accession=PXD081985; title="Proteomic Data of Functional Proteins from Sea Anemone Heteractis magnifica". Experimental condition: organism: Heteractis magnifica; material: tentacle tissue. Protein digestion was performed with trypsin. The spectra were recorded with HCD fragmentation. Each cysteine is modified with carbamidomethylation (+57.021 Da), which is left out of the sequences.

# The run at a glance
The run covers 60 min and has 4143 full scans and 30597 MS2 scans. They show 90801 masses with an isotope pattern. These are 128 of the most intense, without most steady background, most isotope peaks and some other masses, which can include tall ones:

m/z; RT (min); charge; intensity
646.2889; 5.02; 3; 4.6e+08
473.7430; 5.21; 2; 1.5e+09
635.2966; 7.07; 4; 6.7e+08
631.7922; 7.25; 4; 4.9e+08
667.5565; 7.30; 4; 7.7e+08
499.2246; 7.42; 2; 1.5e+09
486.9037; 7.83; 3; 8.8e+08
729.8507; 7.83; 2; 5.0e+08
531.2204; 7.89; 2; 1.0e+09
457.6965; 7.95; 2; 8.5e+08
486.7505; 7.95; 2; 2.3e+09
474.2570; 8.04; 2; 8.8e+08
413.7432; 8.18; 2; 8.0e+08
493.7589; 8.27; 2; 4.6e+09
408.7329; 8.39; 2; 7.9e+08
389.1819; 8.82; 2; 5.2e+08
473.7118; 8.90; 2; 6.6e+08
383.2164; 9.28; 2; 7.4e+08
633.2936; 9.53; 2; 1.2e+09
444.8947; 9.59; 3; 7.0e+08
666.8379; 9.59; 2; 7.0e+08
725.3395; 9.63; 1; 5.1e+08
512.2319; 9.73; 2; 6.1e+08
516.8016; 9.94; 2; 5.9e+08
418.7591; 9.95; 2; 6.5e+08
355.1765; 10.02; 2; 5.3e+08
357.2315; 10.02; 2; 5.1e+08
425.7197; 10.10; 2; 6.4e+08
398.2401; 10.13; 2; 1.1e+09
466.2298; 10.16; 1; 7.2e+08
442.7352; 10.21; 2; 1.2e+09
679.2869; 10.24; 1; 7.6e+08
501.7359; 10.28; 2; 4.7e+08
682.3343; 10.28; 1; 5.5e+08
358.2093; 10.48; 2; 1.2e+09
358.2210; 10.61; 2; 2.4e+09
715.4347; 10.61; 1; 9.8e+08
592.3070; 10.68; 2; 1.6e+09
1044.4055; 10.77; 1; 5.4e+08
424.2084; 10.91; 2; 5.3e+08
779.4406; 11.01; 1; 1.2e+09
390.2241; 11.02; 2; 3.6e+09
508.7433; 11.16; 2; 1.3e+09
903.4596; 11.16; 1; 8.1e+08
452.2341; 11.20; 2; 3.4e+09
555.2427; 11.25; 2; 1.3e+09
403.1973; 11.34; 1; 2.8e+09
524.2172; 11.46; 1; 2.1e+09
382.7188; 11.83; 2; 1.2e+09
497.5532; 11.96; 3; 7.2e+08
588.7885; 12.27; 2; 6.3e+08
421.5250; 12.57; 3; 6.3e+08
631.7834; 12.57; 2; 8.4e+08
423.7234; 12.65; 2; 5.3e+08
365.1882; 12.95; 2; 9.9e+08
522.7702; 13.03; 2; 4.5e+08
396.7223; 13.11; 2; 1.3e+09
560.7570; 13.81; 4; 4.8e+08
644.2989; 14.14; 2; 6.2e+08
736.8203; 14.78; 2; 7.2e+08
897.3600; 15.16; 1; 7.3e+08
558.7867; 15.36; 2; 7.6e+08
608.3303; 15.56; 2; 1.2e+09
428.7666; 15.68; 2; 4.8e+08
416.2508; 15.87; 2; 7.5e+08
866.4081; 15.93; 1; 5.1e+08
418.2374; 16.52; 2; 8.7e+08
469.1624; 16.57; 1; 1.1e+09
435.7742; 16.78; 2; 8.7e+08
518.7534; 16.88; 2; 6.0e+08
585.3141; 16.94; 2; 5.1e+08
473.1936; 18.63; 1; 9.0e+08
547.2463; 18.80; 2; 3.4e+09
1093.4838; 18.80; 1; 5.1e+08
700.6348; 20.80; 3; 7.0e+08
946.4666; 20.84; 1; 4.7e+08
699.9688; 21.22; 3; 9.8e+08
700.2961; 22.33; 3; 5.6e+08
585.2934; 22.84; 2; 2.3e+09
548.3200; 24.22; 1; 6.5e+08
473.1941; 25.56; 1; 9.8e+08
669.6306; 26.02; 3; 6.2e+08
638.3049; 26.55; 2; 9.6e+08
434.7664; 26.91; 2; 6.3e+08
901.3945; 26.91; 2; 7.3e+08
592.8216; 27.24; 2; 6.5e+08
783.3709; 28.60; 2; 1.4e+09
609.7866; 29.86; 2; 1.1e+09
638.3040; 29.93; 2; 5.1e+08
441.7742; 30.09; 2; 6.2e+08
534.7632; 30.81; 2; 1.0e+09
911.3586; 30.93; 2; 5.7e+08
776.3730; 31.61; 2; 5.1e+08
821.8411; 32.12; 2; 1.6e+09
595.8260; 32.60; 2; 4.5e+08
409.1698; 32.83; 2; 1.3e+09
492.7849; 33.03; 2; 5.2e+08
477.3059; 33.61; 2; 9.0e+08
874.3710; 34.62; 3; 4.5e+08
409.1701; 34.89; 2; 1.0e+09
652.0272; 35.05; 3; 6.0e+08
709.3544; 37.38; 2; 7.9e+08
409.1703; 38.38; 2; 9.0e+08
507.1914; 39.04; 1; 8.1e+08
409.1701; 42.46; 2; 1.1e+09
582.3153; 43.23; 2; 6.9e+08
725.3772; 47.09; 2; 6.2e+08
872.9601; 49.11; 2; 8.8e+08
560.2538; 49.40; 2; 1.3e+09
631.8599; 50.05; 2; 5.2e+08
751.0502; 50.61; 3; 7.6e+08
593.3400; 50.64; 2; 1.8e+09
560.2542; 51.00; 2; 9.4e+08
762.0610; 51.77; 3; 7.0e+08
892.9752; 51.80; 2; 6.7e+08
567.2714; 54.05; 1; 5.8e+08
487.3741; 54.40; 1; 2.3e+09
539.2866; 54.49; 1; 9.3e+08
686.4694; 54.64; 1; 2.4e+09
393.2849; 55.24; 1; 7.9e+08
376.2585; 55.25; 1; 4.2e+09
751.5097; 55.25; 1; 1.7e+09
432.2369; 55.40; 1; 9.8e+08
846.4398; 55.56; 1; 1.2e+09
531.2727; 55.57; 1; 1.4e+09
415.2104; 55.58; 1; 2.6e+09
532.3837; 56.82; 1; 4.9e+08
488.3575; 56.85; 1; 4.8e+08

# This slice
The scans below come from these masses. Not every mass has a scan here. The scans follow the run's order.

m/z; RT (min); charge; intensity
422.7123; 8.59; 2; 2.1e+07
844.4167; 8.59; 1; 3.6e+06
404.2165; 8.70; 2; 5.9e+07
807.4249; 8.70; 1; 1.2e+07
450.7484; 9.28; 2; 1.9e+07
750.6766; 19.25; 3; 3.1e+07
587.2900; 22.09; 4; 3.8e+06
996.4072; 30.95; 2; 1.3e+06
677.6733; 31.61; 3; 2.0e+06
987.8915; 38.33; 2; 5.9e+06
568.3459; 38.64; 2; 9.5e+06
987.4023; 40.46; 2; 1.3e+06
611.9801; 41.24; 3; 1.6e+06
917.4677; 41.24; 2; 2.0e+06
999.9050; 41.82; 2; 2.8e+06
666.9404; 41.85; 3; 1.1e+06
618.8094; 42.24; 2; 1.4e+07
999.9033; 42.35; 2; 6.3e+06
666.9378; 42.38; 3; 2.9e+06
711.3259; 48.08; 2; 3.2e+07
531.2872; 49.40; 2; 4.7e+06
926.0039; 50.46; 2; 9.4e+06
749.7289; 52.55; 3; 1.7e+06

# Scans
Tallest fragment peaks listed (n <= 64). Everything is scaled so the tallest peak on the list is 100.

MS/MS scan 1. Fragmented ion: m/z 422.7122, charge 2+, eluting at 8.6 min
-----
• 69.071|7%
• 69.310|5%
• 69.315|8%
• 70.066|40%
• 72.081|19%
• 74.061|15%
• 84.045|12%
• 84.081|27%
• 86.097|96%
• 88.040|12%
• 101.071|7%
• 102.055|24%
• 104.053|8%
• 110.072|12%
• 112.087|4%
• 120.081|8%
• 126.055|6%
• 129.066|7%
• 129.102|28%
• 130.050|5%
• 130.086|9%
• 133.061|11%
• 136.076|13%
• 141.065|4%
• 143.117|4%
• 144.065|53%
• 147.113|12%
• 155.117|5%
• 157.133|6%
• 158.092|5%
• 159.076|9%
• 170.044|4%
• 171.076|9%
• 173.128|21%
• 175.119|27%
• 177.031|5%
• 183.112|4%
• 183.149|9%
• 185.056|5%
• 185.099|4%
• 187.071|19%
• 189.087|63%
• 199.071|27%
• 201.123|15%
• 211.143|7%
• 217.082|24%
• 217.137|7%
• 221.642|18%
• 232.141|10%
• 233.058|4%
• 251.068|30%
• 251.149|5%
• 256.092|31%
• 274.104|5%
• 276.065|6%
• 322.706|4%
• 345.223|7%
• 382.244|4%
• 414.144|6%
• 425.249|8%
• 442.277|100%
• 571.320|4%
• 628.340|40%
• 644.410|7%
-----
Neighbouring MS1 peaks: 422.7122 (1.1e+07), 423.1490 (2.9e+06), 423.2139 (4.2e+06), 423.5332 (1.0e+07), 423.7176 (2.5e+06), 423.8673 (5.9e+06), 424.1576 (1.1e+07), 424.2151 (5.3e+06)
Putative peptide: DTGEPLGR
Estimated confidence: very likely
Lower-ranked matches: DTGEPIGR - long shot
Assignments, taking the likeliest candidate: 442.277: y4, 86.097: L/I immonium, 189.087: a2, 70.066: P immonium, 628.340: y6, 256.092: b3-H2O, 199.071: b2-H2O, 175.119: y1, 217.082: b2, 102.055: E immonium, 187.071: internal GE, 221.642: y4^2, 74.061: T immonium, 84.045: E-H2O immonium, 88.040: a1, 232.141: y2, 159.076: internal TG, 183.149: internal PL-CO, 425.249: y4-NH3, 345.223: y3, 211.143: internal PL, 274.104: b3, 158.092: y1-NH3, 571.320: y5, 112.087: R-NH3 immonium, 141.065: internal TG-H2O

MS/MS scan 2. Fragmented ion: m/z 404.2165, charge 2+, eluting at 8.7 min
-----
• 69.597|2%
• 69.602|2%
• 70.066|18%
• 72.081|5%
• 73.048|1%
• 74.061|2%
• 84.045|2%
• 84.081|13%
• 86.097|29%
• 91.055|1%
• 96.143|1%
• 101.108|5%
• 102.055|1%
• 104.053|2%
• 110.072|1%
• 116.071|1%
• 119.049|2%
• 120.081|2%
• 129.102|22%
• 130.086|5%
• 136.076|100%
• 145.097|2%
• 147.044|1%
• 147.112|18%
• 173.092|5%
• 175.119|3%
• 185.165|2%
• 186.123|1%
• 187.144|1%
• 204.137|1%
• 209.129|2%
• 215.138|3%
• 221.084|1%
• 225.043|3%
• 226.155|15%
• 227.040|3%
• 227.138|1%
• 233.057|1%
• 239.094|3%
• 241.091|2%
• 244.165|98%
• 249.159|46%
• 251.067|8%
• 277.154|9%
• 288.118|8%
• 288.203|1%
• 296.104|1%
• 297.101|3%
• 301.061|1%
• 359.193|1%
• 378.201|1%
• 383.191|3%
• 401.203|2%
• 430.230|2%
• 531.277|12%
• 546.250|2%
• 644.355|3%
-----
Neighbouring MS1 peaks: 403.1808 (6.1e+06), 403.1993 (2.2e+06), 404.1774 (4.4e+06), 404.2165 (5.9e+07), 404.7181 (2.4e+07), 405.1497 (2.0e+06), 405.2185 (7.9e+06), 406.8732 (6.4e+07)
Putative peptide: YLTADPK
Estimated confidence: near certain
Lower-ranked matches: none
Assignments: 136.076: Y immonium, 244.165: y2, 249.159: a2, 86.097: L/I immonium, 129.102: y1-H2O, 70.066: P immonium, 147.112: y1, 226.155: y2-H2O, 84.081: K-NH3 immonium, 531.277: y5, 277.154: b2, 288.118: internal TAD, 101.108: K immonium, 173.092: internal TA, 130.086: y1-NH3, 644.355: y6, 215.138: internal LT, 74.061: T immonium, 546.250: b5-H2O, 401.203: internal LTAD, 145.097: internal TA-CO, 430.230: y4, 378.201: b3, 227.138: y2-NH3, 359.193: y3, 187.144: internal LT-CO

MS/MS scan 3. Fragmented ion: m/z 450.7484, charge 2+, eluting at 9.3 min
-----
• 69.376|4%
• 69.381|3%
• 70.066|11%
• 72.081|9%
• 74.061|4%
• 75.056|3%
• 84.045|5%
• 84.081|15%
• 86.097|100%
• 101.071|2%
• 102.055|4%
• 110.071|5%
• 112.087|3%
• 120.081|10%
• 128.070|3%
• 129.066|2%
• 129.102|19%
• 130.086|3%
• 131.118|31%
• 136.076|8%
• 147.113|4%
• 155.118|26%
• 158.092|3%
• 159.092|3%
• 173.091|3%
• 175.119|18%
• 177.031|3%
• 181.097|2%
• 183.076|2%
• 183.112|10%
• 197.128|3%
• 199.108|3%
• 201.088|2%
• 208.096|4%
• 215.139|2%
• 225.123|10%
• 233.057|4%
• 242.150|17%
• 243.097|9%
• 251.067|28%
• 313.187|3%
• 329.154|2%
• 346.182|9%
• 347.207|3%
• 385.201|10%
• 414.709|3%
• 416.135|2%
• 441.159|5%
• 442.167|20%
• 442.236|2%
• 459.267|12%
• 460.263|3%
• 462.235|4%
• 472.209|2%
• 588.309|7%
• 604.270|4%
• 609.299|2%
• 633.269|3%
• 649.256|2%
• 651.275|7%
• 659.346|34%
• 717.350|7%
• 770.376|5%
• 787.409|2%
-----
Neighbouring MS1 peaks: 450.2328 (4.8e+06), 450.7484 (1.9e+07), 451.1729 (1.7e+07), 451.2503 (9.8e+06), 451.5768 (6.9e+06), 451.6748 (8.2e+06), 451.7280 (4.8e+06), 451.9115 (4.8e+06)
Putative peptide: LQAELGNR
Estimated confidence: near certain
Lower-ranked matches: none
Assignments: 86.097: L/I immonium, 659.346: y6, 175.119: y1, 242.150: b2, 459.267: y4, 385.201: y7-H2O^2, 225.123: b2-NH3, 346.182: y3, 588.309: y5, 770.376: y7-NH3, 84.045: E-H2O immonium, 102.055: E immonium, 313.187: b3, 158.092: y1-NH3, 112.087: R-NH3 immonium, 173.091: internal AE-CO, 101.071: Q immonium, 201.088: internal AE, 787.409: y7, 183.076: internal AE-H2O, 329.154: y3-NH3

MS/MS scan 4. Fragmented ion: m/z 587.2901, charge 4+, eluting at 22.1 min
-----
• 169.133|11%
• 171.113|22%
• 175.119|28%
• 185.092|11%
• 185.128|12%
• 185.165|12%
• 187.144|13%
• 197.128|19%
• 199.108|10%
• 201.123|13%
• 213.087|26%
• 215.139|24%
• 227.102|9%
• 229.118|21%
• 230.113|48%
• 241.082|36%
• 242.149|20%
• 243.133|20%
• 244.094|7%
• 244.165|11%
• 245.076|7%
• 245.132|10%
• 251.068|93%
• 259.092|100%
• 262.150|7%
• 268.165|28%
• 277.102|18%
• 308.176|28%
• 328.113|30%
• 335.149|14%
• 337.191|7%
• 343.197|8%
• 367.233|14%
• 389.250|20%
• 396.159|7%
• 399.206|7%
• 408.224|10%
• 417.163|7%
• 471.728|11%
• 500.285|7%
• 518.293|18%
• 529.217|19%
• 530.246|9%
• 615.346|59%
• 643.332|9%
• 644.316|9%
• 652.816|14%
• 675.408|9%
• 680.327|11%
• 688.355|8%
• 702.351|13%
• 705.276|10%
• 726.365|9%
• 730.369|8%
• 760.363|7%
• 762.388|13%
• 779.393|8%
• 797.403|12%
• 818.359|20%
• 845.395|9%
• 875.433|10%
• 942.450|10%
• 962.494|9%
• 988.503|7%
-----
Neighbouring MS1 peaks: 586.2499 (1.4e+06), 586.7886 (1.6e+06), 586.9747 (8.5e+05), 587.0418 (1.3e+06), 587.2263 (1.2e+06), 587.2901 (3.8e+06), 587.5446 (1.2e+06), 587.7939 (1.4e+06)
Putative peptide: KFEEEKGHFTAVPDDPETLR at M+1
Estimated confidence: very likely
Lower-ranked matches: none
Assignments: 615.346: y5, 328.113: internal PDD, 268.165: internal AVP, 308.176: y5^2, 175.119: y1, 389.250: y3, 518.293: y4, 652.816: b11^2, 702.351: b12^2, 471.728: y8^2, 942.450: y8, 845.395: y7, 730.369: y6, 500.285: y4-H2O

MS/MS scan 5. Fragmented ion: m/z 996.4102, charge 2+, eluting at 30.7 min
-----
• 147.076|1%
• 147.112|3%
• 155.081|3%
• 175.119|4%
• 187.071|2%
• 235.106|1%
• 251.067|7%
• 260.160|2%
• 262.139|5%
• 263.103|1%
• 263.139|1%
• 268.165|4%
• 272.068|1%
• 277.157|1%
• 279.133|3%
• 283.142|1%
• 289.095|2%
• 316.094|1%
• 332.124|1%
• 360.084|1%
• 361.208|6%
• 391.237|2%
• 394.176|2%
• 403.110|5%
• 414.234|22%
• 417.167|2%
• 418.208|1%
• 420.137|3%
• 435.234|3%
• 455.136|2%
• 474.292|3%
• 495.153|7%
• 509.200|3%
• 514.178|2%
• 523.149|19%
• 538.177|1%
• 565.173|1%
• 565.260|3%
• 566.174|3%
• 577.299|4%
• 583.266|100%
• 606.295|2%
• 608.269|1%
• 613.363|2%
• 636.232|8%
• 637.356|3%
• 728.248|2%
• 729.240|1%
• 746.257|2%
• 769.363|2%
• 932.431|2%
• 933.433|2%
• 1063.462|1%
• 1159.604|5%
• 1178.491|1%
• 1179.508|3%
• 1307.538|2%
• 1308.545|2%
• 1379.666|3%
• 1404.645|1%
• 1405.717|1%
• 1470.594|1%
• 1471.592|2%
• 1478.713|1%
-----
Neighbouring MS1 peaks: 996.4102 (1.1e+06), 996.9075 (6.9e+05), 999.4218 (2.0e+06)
Putative peptide: ADQGM(+15.99)YEDMYYGNPYR at M+3
Estimated confidence: very likely
Lower-ranked matches: none
Assignments: 175.119: y1, 435.234: y3, 606.295: y5, 1471.592: y11 iso1, 769.363: y6, 1308.545: y10 iso1, 933.433: y7 iso1, 932.431: y7, 187.071: b2, 1307.538: y10, 1063.462: y8, 1470.594: y11, 1178.491: y9, 418.208: y3-NH3

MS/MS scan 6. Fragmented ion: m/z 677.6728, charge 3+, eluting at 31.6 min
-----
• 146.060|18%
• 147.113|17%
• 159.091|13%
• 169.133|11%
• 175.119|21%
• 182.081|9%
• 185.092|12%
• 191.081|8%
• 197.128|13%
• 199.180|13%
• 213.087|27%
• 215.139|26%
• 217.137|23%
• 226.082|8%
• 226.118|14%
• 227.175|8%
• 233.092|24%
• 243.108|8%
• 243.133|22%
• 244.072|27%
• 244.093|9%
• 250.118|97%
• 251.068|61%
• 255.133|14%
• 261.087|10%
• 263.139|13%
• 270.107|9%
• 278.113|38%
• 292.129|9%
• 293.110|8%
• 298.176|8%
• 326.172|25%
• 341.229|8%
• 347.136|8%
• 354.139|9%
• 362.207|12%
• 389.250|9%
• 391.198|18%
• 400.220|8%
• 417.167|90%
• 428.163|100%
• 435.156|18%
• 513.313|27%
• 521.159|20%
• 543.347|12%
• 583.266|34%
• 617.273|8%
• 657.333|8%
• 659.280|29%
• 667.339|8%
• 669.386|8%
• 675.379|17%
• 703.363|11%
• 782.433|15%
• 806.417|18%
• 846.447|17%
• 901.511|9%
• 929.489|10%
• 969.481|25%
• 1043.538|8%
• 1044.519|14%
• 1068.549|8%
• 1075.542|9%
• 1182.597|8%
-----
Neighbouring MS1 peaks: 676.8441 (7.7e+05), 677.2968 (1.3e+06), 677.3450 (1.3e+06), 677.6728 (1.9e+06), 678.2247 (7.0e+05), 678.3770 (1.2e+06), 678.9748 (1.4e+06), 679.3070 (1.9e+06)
Putative peptide: NYILDQTNVYMSAQNKK at M+1
Estimated confidence: near certain
Lower-ranked matches: none
Assignments: 250.118: a2, 278.113: b2, 969.481: y8, 391.198: b3, 806.417: y7, 675.379: y6, 147.113: y1, 261.087: b2-NH3, 389.250: y3, 1182.597: y10, 1068.549: y9

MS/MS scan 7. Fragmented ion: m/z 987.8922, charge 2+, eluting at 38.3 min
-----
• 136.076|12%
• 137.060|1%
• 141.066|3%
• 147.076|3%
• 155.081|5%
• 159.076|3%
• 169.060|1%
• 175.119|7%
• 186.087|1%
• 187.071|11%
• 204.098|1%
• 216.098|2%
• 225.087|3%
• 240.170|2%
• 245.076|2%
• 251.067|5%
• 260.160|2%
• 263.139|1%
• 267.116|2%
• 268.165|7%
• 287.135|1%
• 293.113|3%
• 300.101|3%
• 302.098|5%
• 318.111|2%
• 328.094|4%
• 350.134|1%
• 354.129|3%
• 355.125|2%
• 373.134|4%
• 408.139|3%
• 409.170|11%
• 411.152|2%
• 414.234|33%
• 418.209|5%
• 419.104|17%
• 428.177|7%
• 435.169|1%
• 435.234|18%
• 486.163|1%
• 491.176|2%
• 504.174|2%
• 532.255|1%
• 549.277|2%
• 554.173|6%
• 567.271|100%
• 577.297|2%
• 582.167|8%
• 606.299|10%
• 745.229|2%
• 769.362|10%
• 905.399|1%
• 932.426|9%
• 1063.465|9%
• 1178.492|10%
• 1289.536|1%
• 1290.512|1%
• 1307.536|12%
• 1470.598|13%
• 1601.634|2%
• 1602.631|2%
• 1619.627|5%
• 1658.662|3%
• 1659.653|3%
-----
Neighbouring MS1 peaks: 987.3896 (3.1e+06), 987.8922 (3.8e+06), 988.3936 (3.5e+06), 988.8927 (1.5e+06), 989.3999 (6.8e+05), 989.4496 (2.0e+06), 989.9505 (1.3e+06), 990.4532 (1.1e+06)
Putative peptide: ADQ(+0.98)GMYEDMYYGNPYR at M+1
Estimated confidence: very likely
Lower-ranked matches: none
Assignments: 435.234: y3, 1470.598: y11, 136.076: Y immonium, 1307.536: y10, 187.071: b2, 606.299: y5, 1178.492: y9, 769.362: y6, 1063.465: y8, 932.426: y7, 175.119: y1, 418.209: y3-NH3, 302.098: internal DQ(+0.98)G, 373.134: b4, 408.139: internal YED, 1659.653: y13 iso1, 159.076: a2, 1658.662: y13, 355.125: b4-H2O, 549.277: y4, 318.111: internal Q(+0.98)GM, 1602.631: y12 iso1, 1601.634: y12, 504.174: b5, 532.255: y4-NH3, 486.163: b5-H2O, 169.060: b2-H2O, 1290.512: y10-NH3, 1289.536: y10-H2O

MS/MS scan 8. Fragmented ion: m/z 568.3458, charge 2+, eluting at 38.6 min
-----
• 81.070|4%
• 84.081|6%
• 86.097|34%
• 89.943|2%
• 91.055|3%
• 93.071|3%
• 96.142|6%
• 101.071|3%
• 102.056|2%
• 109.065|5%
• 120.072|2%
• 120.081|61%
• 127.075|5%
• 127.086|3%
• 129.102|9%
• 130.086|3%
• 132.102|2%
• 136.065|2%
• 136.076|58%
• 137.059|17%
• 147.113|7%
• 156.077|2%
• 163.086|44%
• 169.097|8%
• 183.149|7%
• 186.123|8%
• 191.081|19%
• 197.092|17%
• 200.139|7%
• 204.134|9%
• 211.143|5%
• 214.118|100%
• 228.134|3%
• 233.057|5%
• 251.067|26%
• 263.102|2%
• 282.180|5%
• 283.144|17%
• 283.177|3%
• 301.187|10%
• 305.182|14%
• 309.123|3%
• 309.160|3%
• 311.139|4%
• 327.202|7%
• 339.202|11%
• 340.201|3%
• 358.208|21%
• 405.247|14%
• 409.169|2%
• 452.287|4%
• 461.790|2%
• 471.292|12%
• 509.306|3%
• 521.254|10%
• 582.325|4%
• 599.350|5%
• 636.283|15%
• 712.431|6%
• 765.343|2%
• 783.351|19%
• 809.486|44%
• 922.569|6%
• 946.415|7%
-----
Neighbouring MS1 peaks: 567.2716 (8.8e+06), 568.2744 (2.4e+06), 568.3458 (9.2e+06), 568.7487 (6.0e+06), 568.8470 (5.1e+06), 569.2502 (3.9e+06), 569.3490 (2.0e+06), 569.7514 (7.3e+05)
Putative peptide: VNLPIQLGPGK
Estimated confidence: near certain
Lower-ranked matches: none
Assignments: 214.118: b2, 809.486: y8, 86.097: L/I immonium, 358.208: y4, 197.092: b2-NH3, 405.247: y8^2, 471.292: y5, 339.202: internal PIQ, 301.187: y3, 204.134: y2, 129.102: y1-H2O, 186.123: a2, 183.149: internal LP-CO, 200.139: internal NL-CO, 147.113: y1, 327.202: b3, 712.431: y7, 84.081: K-NH3 immonium, 922.569: y9, 599.350: y6, 211.143: internal LP, 582.325: y6-NH3, 452.287: internal LPIQ, 283.177: y3-H2O, 509.306: internal PIQLG, 101.071: Q immonium, 130.086: y1-NH3, 228.134: internal NL, 461.790: y9^2

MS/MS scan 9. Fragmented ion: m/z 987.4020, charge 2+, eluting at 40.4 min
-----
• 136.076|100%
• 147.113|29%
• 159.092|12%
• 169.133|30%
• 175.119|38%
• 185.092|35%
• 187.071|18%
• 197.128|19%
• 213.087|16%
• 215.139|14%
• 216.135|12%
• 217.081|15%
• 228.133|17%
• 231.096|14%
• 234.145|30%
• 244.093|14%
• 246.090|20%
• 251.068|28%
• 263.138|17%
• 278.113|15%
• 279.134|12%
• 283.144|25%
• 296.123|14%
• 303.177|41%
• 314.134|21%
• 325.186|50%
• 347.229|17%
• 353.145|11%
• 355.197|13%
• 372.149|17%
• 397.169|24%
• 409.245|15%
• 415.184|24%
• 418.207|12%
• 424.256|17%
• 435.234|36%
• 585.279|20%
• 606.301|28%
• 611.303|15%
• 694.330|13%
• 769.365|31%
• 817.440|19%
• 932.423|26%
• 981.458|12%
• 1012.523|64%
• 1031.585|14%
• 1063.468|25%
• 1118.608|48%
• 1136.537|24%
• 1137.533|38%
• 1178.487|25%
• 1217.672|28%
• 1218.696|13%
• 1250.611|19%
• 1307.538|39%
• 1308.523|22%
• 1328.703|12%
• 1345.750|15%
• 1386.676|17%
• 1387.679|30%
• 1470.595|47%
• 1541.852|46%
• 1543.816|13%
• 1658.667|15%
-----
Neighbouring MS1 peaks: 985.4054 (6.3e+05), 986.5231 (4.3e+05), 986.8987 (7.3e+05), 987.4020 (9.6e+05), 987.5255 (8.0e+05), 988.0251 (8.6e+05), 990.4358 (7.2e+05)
Putative peptide: ADQGMYEDMYYGNPYR at M+1
Estimated confidence: near certain
Lower-ranked matches: none
Assignments: 136.076: Y immonium, 1470.595: y11, 1307.538: y10, 175.119: y1, 435.234: y3, 769.365: y6, 606.301: y5, 932.423: y7, 1063.468: y8, 1178.487: y9, 187.071: b2, 372.149: b4, 1658.667: y13, 418.207: y3-NH3

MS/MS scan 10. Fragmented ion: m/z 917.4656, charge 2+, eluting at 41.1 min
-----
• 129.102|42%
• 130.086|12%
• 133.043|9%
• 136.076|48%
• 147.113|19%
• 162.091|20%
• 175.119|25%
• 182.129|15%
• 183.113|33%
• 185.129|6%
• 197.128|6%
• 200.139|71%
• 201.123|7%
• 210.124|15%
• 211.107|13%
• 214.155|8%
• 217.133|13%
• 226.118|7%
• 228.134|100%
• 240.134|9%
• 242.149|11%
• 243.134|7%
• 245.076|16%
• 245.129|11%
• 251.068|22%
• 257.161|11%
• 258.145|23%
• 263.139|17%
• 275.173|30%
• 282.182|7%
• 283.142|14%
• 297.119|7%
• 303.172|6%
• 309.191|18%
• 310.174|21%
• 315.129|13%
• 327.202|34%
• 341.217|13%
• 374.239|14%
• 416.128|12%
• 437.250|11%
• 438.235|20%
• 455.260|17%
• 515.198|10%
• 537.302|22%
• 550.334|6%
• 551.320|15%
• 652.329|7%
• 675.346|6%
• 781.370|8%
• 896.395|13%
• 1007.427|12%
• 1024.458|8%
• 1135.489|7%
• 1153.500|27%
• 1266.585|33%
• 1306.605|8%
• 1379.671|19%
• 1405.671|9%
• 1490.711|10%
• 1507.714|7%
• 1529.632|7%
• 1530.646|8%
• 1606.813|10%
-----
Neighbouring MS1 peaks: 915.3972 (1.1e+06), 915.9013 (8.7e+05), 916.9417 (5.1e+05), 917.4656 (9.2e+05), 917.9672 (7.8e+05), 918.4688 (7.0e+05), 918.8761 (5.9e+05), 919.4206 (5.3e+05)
Putative peptide: QVVQILEQDEDYVQK
Estimated confidence: near certain
Lower-ranked matches: none
Assignments: 228.134: b2, 200.139: a2, 136.076: Y immonium, 129.102: y1-H2O, 327.202: b3, 1266.585: y10, 275.173: y2, 1153.500: y9, 258.145: y2-NH3, 537.302: y4, 310.174: b3-NH3, 438.235: b4-NH3, 1379.671: y11, 147.113: y1, 309.191: b3-H2O, 455.260: b4, 263.139: internal YV, 245.076: internal DE, 551.320: b5-NH3, 210.124: b2-H2O, 374.239: y3, 341.217: internal VQI, 211.107: b2-NH3, 896.395: y7, 1007.427: y8-NH3, 130.086: y1-NH3, 242.149: internal QI, 257.161: y2-H2O, 437.250: b4-H2O, 1490.711: y12-NH3, 214.155: internal QI-CO, 1024.458: y8, 781.370: y6, 652.329: y5, 1135.489: y9-H2O, 243.134: internal LE, 1507.714: y12, 550.334: b5-H2O

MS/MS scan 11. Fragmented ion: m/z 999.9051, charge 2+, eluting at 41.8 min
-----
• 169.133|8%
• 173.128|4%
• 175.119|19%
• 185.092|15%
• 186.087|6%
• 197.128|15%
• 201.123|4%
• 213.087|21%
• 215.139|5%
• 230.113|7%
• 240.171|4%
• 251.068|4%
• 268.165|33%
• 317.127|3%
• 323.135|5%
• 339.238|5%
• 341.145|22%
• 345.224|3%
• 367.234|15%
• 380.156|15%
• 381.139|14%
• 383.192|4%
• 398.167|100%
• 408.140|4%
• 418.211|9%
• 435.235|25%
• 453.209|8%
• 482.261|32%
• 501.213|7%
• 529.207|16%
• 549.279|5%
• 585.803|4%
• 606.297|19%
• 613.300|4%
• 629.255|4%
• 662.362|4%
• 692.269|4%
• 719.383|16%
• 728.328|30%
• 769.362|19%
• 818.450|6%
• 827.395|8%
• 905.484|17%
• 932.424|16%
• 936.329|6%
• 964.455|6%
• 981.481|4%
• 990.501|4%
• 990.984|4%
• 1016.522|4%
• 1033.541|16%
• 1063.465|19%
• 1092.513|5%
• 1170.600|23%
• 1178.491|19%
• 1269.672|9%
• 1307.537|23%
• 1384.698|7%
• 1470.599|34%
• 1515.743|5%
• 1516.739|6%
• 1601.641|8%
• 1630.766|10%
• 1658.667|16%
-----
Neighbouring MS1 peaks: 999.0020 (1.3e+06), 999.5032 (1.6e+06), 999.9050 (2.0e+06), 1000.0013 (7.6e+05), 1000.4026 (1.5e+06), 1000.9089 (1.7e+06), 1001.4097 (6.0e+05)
Putative peptide: (+26.02)-ADQGMYEDMYYGNPYR
Estimated confidence: very likely
Lower-ranked matches: none
Assignments: 398.167: b4, 1470.599: y11, 435.235: y3, 1307.537: y10, 341.145: b3, 213.087: b2, 1063.465: y8, 769.362: y6, 606.297: y5, 1178.491: y9, 175.119: y1, 1658.667: y13, 932.424: y7, 529.207: b5, 380.156: b4-H2O, 185.092: a2, 381.139: b4-NH3, 418.211: y3-NH3, 1601.641: y12, 501.213: a5, 186.087: internal QG, 549.279: y4, 323.135: b3-H2O, 692.269: b6, 408.140: internal YED, 317.127: internal QGM

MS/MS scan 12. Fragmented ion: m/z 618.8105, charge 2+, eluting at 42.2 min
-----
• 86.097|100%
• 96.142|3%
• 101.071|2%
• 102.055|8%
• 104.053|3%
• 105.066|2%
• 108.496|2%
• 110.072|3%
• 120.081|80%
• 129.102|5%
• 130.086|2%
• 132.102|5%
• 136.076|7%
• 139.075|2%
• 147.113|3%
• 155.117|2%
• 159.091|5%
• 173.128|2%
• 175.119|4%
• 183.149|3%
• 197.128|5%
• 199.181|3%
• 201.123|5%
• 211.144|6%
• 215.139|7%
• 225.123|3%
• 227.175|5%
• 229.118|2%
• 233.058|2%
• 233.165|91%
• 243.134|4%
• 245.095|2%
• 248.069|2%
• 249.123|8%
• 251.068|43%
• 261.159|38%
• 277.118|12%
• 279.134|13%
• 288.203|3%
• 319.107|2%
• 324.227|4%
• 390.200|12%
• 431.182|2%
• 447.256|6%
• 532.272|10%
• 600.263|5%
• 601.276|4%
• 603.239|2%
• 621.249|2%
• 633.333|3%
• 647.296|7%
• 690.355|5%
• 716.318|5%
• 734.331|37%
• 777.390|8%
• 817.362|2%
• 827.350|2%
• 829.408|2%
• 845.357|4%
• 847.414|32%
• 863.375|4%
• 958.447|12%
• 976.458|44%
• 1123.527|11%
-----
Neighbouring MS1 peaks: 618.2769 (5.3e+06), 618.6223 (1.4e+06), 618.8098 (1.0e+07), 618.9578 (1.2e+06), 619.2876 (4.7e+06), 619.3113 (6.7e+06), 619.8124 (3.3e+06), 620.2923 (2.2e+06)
Putative peptide: LFELSDRDEL
Estimated confidence: near certain
Lower-ranked matches: none
Assignments: 86.097: L/I immonium, 233.165: a2, 120.081: F immonium, 261.159: b2, 734.331: y6, 847.414: y7, 390.200: b3, 277.118: internal FE, 1123.527: y9, 532.272: y4, 102.055: E immonium, 249.123: internal FE-CO, 647.296: y5, 201.123: internal LS, 132.102: y1, 716.318: y6-H2O, 243.134: y2-H2O, 829.408: y7-H2O, 173.128: internal LS-CO

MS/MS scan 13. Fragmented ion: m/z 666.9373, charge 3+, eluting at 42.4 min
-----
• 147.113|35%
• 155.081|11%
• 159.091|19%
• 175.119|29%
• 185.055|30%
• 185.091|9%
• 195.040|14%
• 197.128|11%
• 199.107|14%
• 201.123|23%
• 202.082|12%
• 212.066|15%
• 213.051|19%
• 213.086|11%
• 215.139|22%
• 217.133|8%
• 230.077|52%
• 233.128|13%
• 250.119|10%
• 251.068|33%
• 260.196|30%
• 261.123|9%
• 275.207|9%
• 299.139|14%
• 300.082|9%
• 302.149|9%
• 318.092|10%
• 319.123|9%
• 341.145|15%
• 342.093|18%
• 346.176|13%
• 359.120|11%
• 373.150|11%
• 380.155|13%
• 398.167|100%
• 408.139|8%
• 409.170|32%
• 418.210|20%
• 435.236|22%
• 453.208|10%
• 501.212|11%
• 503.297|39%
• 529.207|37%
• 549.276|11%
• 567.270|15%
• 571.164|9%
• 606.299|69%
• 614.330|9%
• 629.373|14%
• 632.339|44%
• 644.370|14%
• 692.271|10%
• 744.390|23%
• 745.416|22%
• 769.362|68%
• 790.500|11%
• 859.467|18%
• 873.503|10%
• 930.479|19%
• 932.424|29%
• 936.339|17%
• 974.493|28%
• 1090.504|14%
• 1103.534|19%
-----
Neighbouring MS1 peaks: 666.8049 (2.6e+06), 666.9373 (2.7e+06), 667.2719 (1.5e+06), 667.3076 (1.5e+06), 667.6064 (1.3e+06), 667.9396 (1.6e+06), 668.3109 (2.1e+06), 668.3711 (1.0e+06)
The same neutral mass as scan 11, in a different charge state. The peaks in common include scan 11's b5, b6, y1, y3, y4, y5, y6 and y7.
Putative peptide: (+26.02)-ADQGMYEDMYYGNPYR
Estimated confidence: very likely
Lower-ranked matches: none
Assignments: 398.167: b4, 606.299: y5, 769.362: y6, 529.207: b5, 932.424: y7, 175.119: y1, 435.236: y3, 418.210: y3-NH3, 936.339: b8, 341.145: b3, 380.155: b4-H2O, 501.212: a5, 213.086: b2, 549.276: y4, 692.271: b6, 185.091: a2, 408.139: internal YED

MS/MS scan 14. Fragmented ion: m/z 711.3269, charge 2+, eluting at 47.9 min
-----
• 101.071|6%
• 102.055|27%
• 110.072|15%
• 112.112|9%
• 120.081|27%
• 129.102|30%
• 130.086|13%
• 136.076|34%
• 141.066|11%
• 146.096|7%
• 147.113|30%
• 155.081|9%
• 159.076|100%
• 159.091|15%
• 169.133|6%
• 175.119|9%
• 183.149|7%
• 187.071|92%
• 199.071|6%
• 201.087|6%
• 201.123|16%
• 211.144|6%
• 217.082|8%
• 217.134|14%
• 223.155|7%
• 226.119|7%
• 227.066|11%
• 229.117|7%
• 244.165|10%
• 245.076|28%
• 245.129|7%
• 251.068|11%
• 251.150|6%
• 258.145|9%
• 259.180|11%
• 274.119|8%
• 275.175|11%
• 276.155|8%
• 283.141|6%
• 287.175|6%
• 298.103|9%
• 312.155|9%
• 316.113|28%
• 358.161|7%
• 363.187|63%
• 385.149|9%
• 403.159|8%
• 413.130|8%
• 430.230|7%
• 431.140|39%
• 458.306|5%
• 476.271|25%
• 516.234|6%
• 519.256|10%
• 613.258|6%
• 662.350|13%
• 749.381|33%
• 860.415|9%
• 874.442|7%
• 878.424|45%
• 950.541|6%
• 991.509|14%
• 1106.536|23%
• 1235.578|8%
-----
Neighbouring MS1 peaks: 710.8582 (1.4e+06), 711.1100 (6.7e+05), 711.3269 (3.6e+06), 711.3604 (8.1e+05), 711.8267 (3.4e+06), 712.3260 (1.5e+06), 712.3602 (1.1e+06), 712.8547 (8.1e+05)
Putative peptide: DAEDIESWISEK
Estimated confidence: near certain
Lower-ranked matches: none
Assignments: 159.076: a2, 187.071: b2, 363.187: y3, 878.424: y7, 431.140: b4, 749.381: y6, 129.102: y1-H2O, 147.113: y1, 245.076: internal ED, 316.113: b3, 102.055: E immonium, 476.271: y4, 1106.536: y9, 201.123: internal IS, 159.091: W immonium, 991.509: y8, 130.086: y1-NH3, 662.350: y5, 227.066: internal ED-H2O, 258.145: y2-H2O, 385.149: internal ESW-H2O, 860.415: y7-H2O, 298.103: b3-H2O, 274.119: internal SW, 1235.578: y10, 403.159: internal ESW, 276.155: y2, 217.082: internal ES, 413.130: b4-H2O, 229.117: internal DI, 358.161: internal EDI, 201.087: internal AE, 199.071: internal ES-H2O

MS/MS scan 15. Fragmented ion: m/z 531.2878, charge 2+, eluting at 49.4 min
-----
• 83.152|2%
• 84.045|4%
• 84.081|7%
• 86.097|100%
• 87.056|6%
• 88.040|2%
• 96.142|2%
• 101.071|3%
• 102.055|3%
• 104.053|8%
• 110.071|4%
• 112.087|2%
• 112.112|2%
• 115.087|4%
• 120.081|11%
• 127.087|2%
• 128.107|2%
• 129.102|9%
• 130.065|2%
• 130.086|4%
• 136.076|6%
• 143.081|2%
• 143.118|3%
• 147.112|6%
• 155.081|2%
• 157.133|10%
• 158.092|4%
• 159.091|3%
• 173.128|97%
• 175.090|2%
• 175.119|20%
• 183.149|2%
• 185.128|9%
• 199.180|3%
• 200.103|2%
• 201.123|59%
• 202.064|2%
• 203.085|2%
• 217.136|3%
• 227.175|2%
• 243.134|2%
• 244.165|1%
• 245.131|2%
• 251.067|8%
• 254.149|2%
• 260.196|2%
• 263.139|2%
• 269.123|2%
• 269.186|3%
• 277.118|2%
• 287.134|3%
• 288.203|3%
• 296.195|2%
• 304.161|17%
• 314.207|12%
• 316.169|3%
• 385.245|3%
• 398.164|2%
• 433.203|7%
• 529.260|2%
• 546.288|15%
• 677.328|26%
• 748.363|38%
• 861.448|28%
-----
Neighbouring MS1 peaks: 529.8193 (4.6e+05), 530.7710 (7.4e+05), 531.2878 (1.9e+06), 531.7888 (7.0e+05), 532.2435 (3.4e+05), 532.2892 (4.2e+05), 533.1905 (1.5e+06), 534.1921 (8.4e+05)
Putative peptide: SLLAMLEER
Estimated confidence: near certain
Lower-ranked matches: none
Assignments: 86.097: L/I immonium, 173.128: a2, 201.123: b2, 748.363: y6, 861.448: y7, 677.328: y5, 175.119: y1, 304.161: y2, 546.288: y4, 314.207: b3, 157.133: internal LA-CO, 185.128: internal LA, 104.053: M immonium, 433.203: y3, 84.045: E-H2O immonium, 158.092: y1-NH3, 199.180: internal LL-CO, 217.136: internal ML-CO, 316.169: internal LAM, 102.055: E immonium, 287.134: y2-NH3, 385.245: b4, 112.087: R-NH3 immonium, 203.085: internal AM, 245.131: internal ML, 243.134: internal LE, 529.260: y4-NH3, 227.175: internal LL, 175.090: internal AM-CO, 296.195: b3-H2O

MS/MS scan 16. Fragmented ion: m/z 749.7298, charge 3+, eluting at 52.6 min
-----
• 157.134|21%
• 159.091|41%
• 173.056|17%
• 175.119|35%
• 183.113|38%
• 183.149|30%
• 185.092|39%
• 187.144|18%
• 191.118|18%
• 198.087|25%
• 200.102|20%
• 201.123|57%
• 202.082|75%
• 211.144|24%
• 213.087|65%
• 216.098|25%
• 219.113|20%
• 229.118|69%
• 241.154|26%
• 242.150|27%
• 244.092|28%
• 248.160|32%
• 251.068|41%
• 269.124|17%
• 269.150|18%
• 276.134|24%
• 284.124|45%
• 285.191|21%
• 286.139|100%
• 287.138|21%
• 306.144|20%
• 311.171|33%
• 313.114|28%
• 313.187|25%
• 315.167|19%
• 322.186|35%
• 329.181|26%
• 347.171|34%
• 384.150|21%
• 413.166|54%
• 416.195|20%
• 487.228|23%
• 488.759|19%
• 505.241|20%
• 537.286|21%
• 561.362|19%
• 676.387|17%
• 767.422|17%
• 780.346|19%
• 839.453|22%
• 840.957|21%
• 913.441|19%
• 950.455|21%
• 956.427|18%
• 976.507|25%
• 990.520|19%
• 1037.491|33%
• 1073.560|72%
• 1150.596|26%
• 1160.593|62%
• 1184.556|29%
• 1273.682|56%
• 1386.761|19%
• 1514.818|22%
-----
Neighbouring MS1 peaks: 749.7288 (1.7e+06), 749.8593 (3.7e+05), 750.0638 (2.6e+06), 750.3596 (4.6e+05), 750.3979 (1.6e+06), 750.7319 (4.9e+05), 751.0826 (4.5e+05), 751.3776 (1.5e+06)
Putative peptide: LDGASAFAGAIISPHYDSLLTK
Estimated confidence: near certain
Lower-ranked matches: none
Assignments: 286.139: b3, 1073.560: y9, 229.118: b2, 1160.593: y10, 201.123: a2, 1273.682: y11, 347.171: internal AFAG, 248.160: y2, 244.092: internal DGA, 242.150: internal GAI, 216.098: internal GAS, 976.507: y8, 313.187: internal AGAI, 198.087: internal GAS-H2O, 276.134: internal FAG, 839.453: y7, 1514.818: y14, 537.286: y9^2, 306.144: internal SAF, 200.102: internal AGA, 1386.761: y12, 488.759: y8^2, 561.362: y5, 676.387: y6

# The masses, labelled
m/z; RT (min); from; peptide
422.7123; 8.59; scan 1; DTGEPLGR
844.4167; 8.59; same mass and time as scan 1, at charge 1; DTGEPLGR
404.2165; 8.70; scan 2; YLTADPK
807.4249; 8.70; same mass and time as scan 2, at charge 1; YLTADPK
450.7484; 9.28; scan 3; LQAELGNR
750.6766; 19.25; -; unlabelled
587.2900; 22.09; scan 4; KFEEEKGHFTAVPDDPETLR at M+1
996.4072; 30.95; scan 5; ADQGM(+15.99)YEDMYYGNPYR at M+3
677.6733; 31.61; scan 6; NYILDQTNVYMSAQNKK at M+1
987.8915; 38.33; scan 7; ADQ(+0.98)GMYEDMYYGNPYR at M+1
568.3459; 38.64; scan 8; VNLPIQLGPGK
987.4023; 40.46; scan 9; ADQGMYEDMYYGNPYR at M+1
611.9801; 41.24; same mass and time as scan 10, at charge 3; QVVQILEQDEDYVQK
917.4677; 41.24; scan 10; QVVQILEQDEDYVQK
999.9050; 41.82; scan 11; (+26.02)-ADQGMYEDMYYGNPYR
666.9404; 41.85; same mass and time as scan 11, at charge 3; (+26.02)-ADQGMYEDMYYGNPYR
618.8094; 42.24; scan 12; LFELSDRDEL
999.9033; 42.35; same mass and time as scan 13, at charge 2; (+26.02)-ADQGMYEDMYYGNPYR
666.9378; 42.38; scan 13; (+26.02)-ADQGMYEDMYYGNPYR
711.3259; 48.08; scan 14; DAEDIESWISEK
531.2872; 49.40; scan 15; SLLAMLEER
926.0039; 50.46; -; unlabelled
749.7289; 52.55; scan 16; LDGASAFAGAIISPHYDSLLTK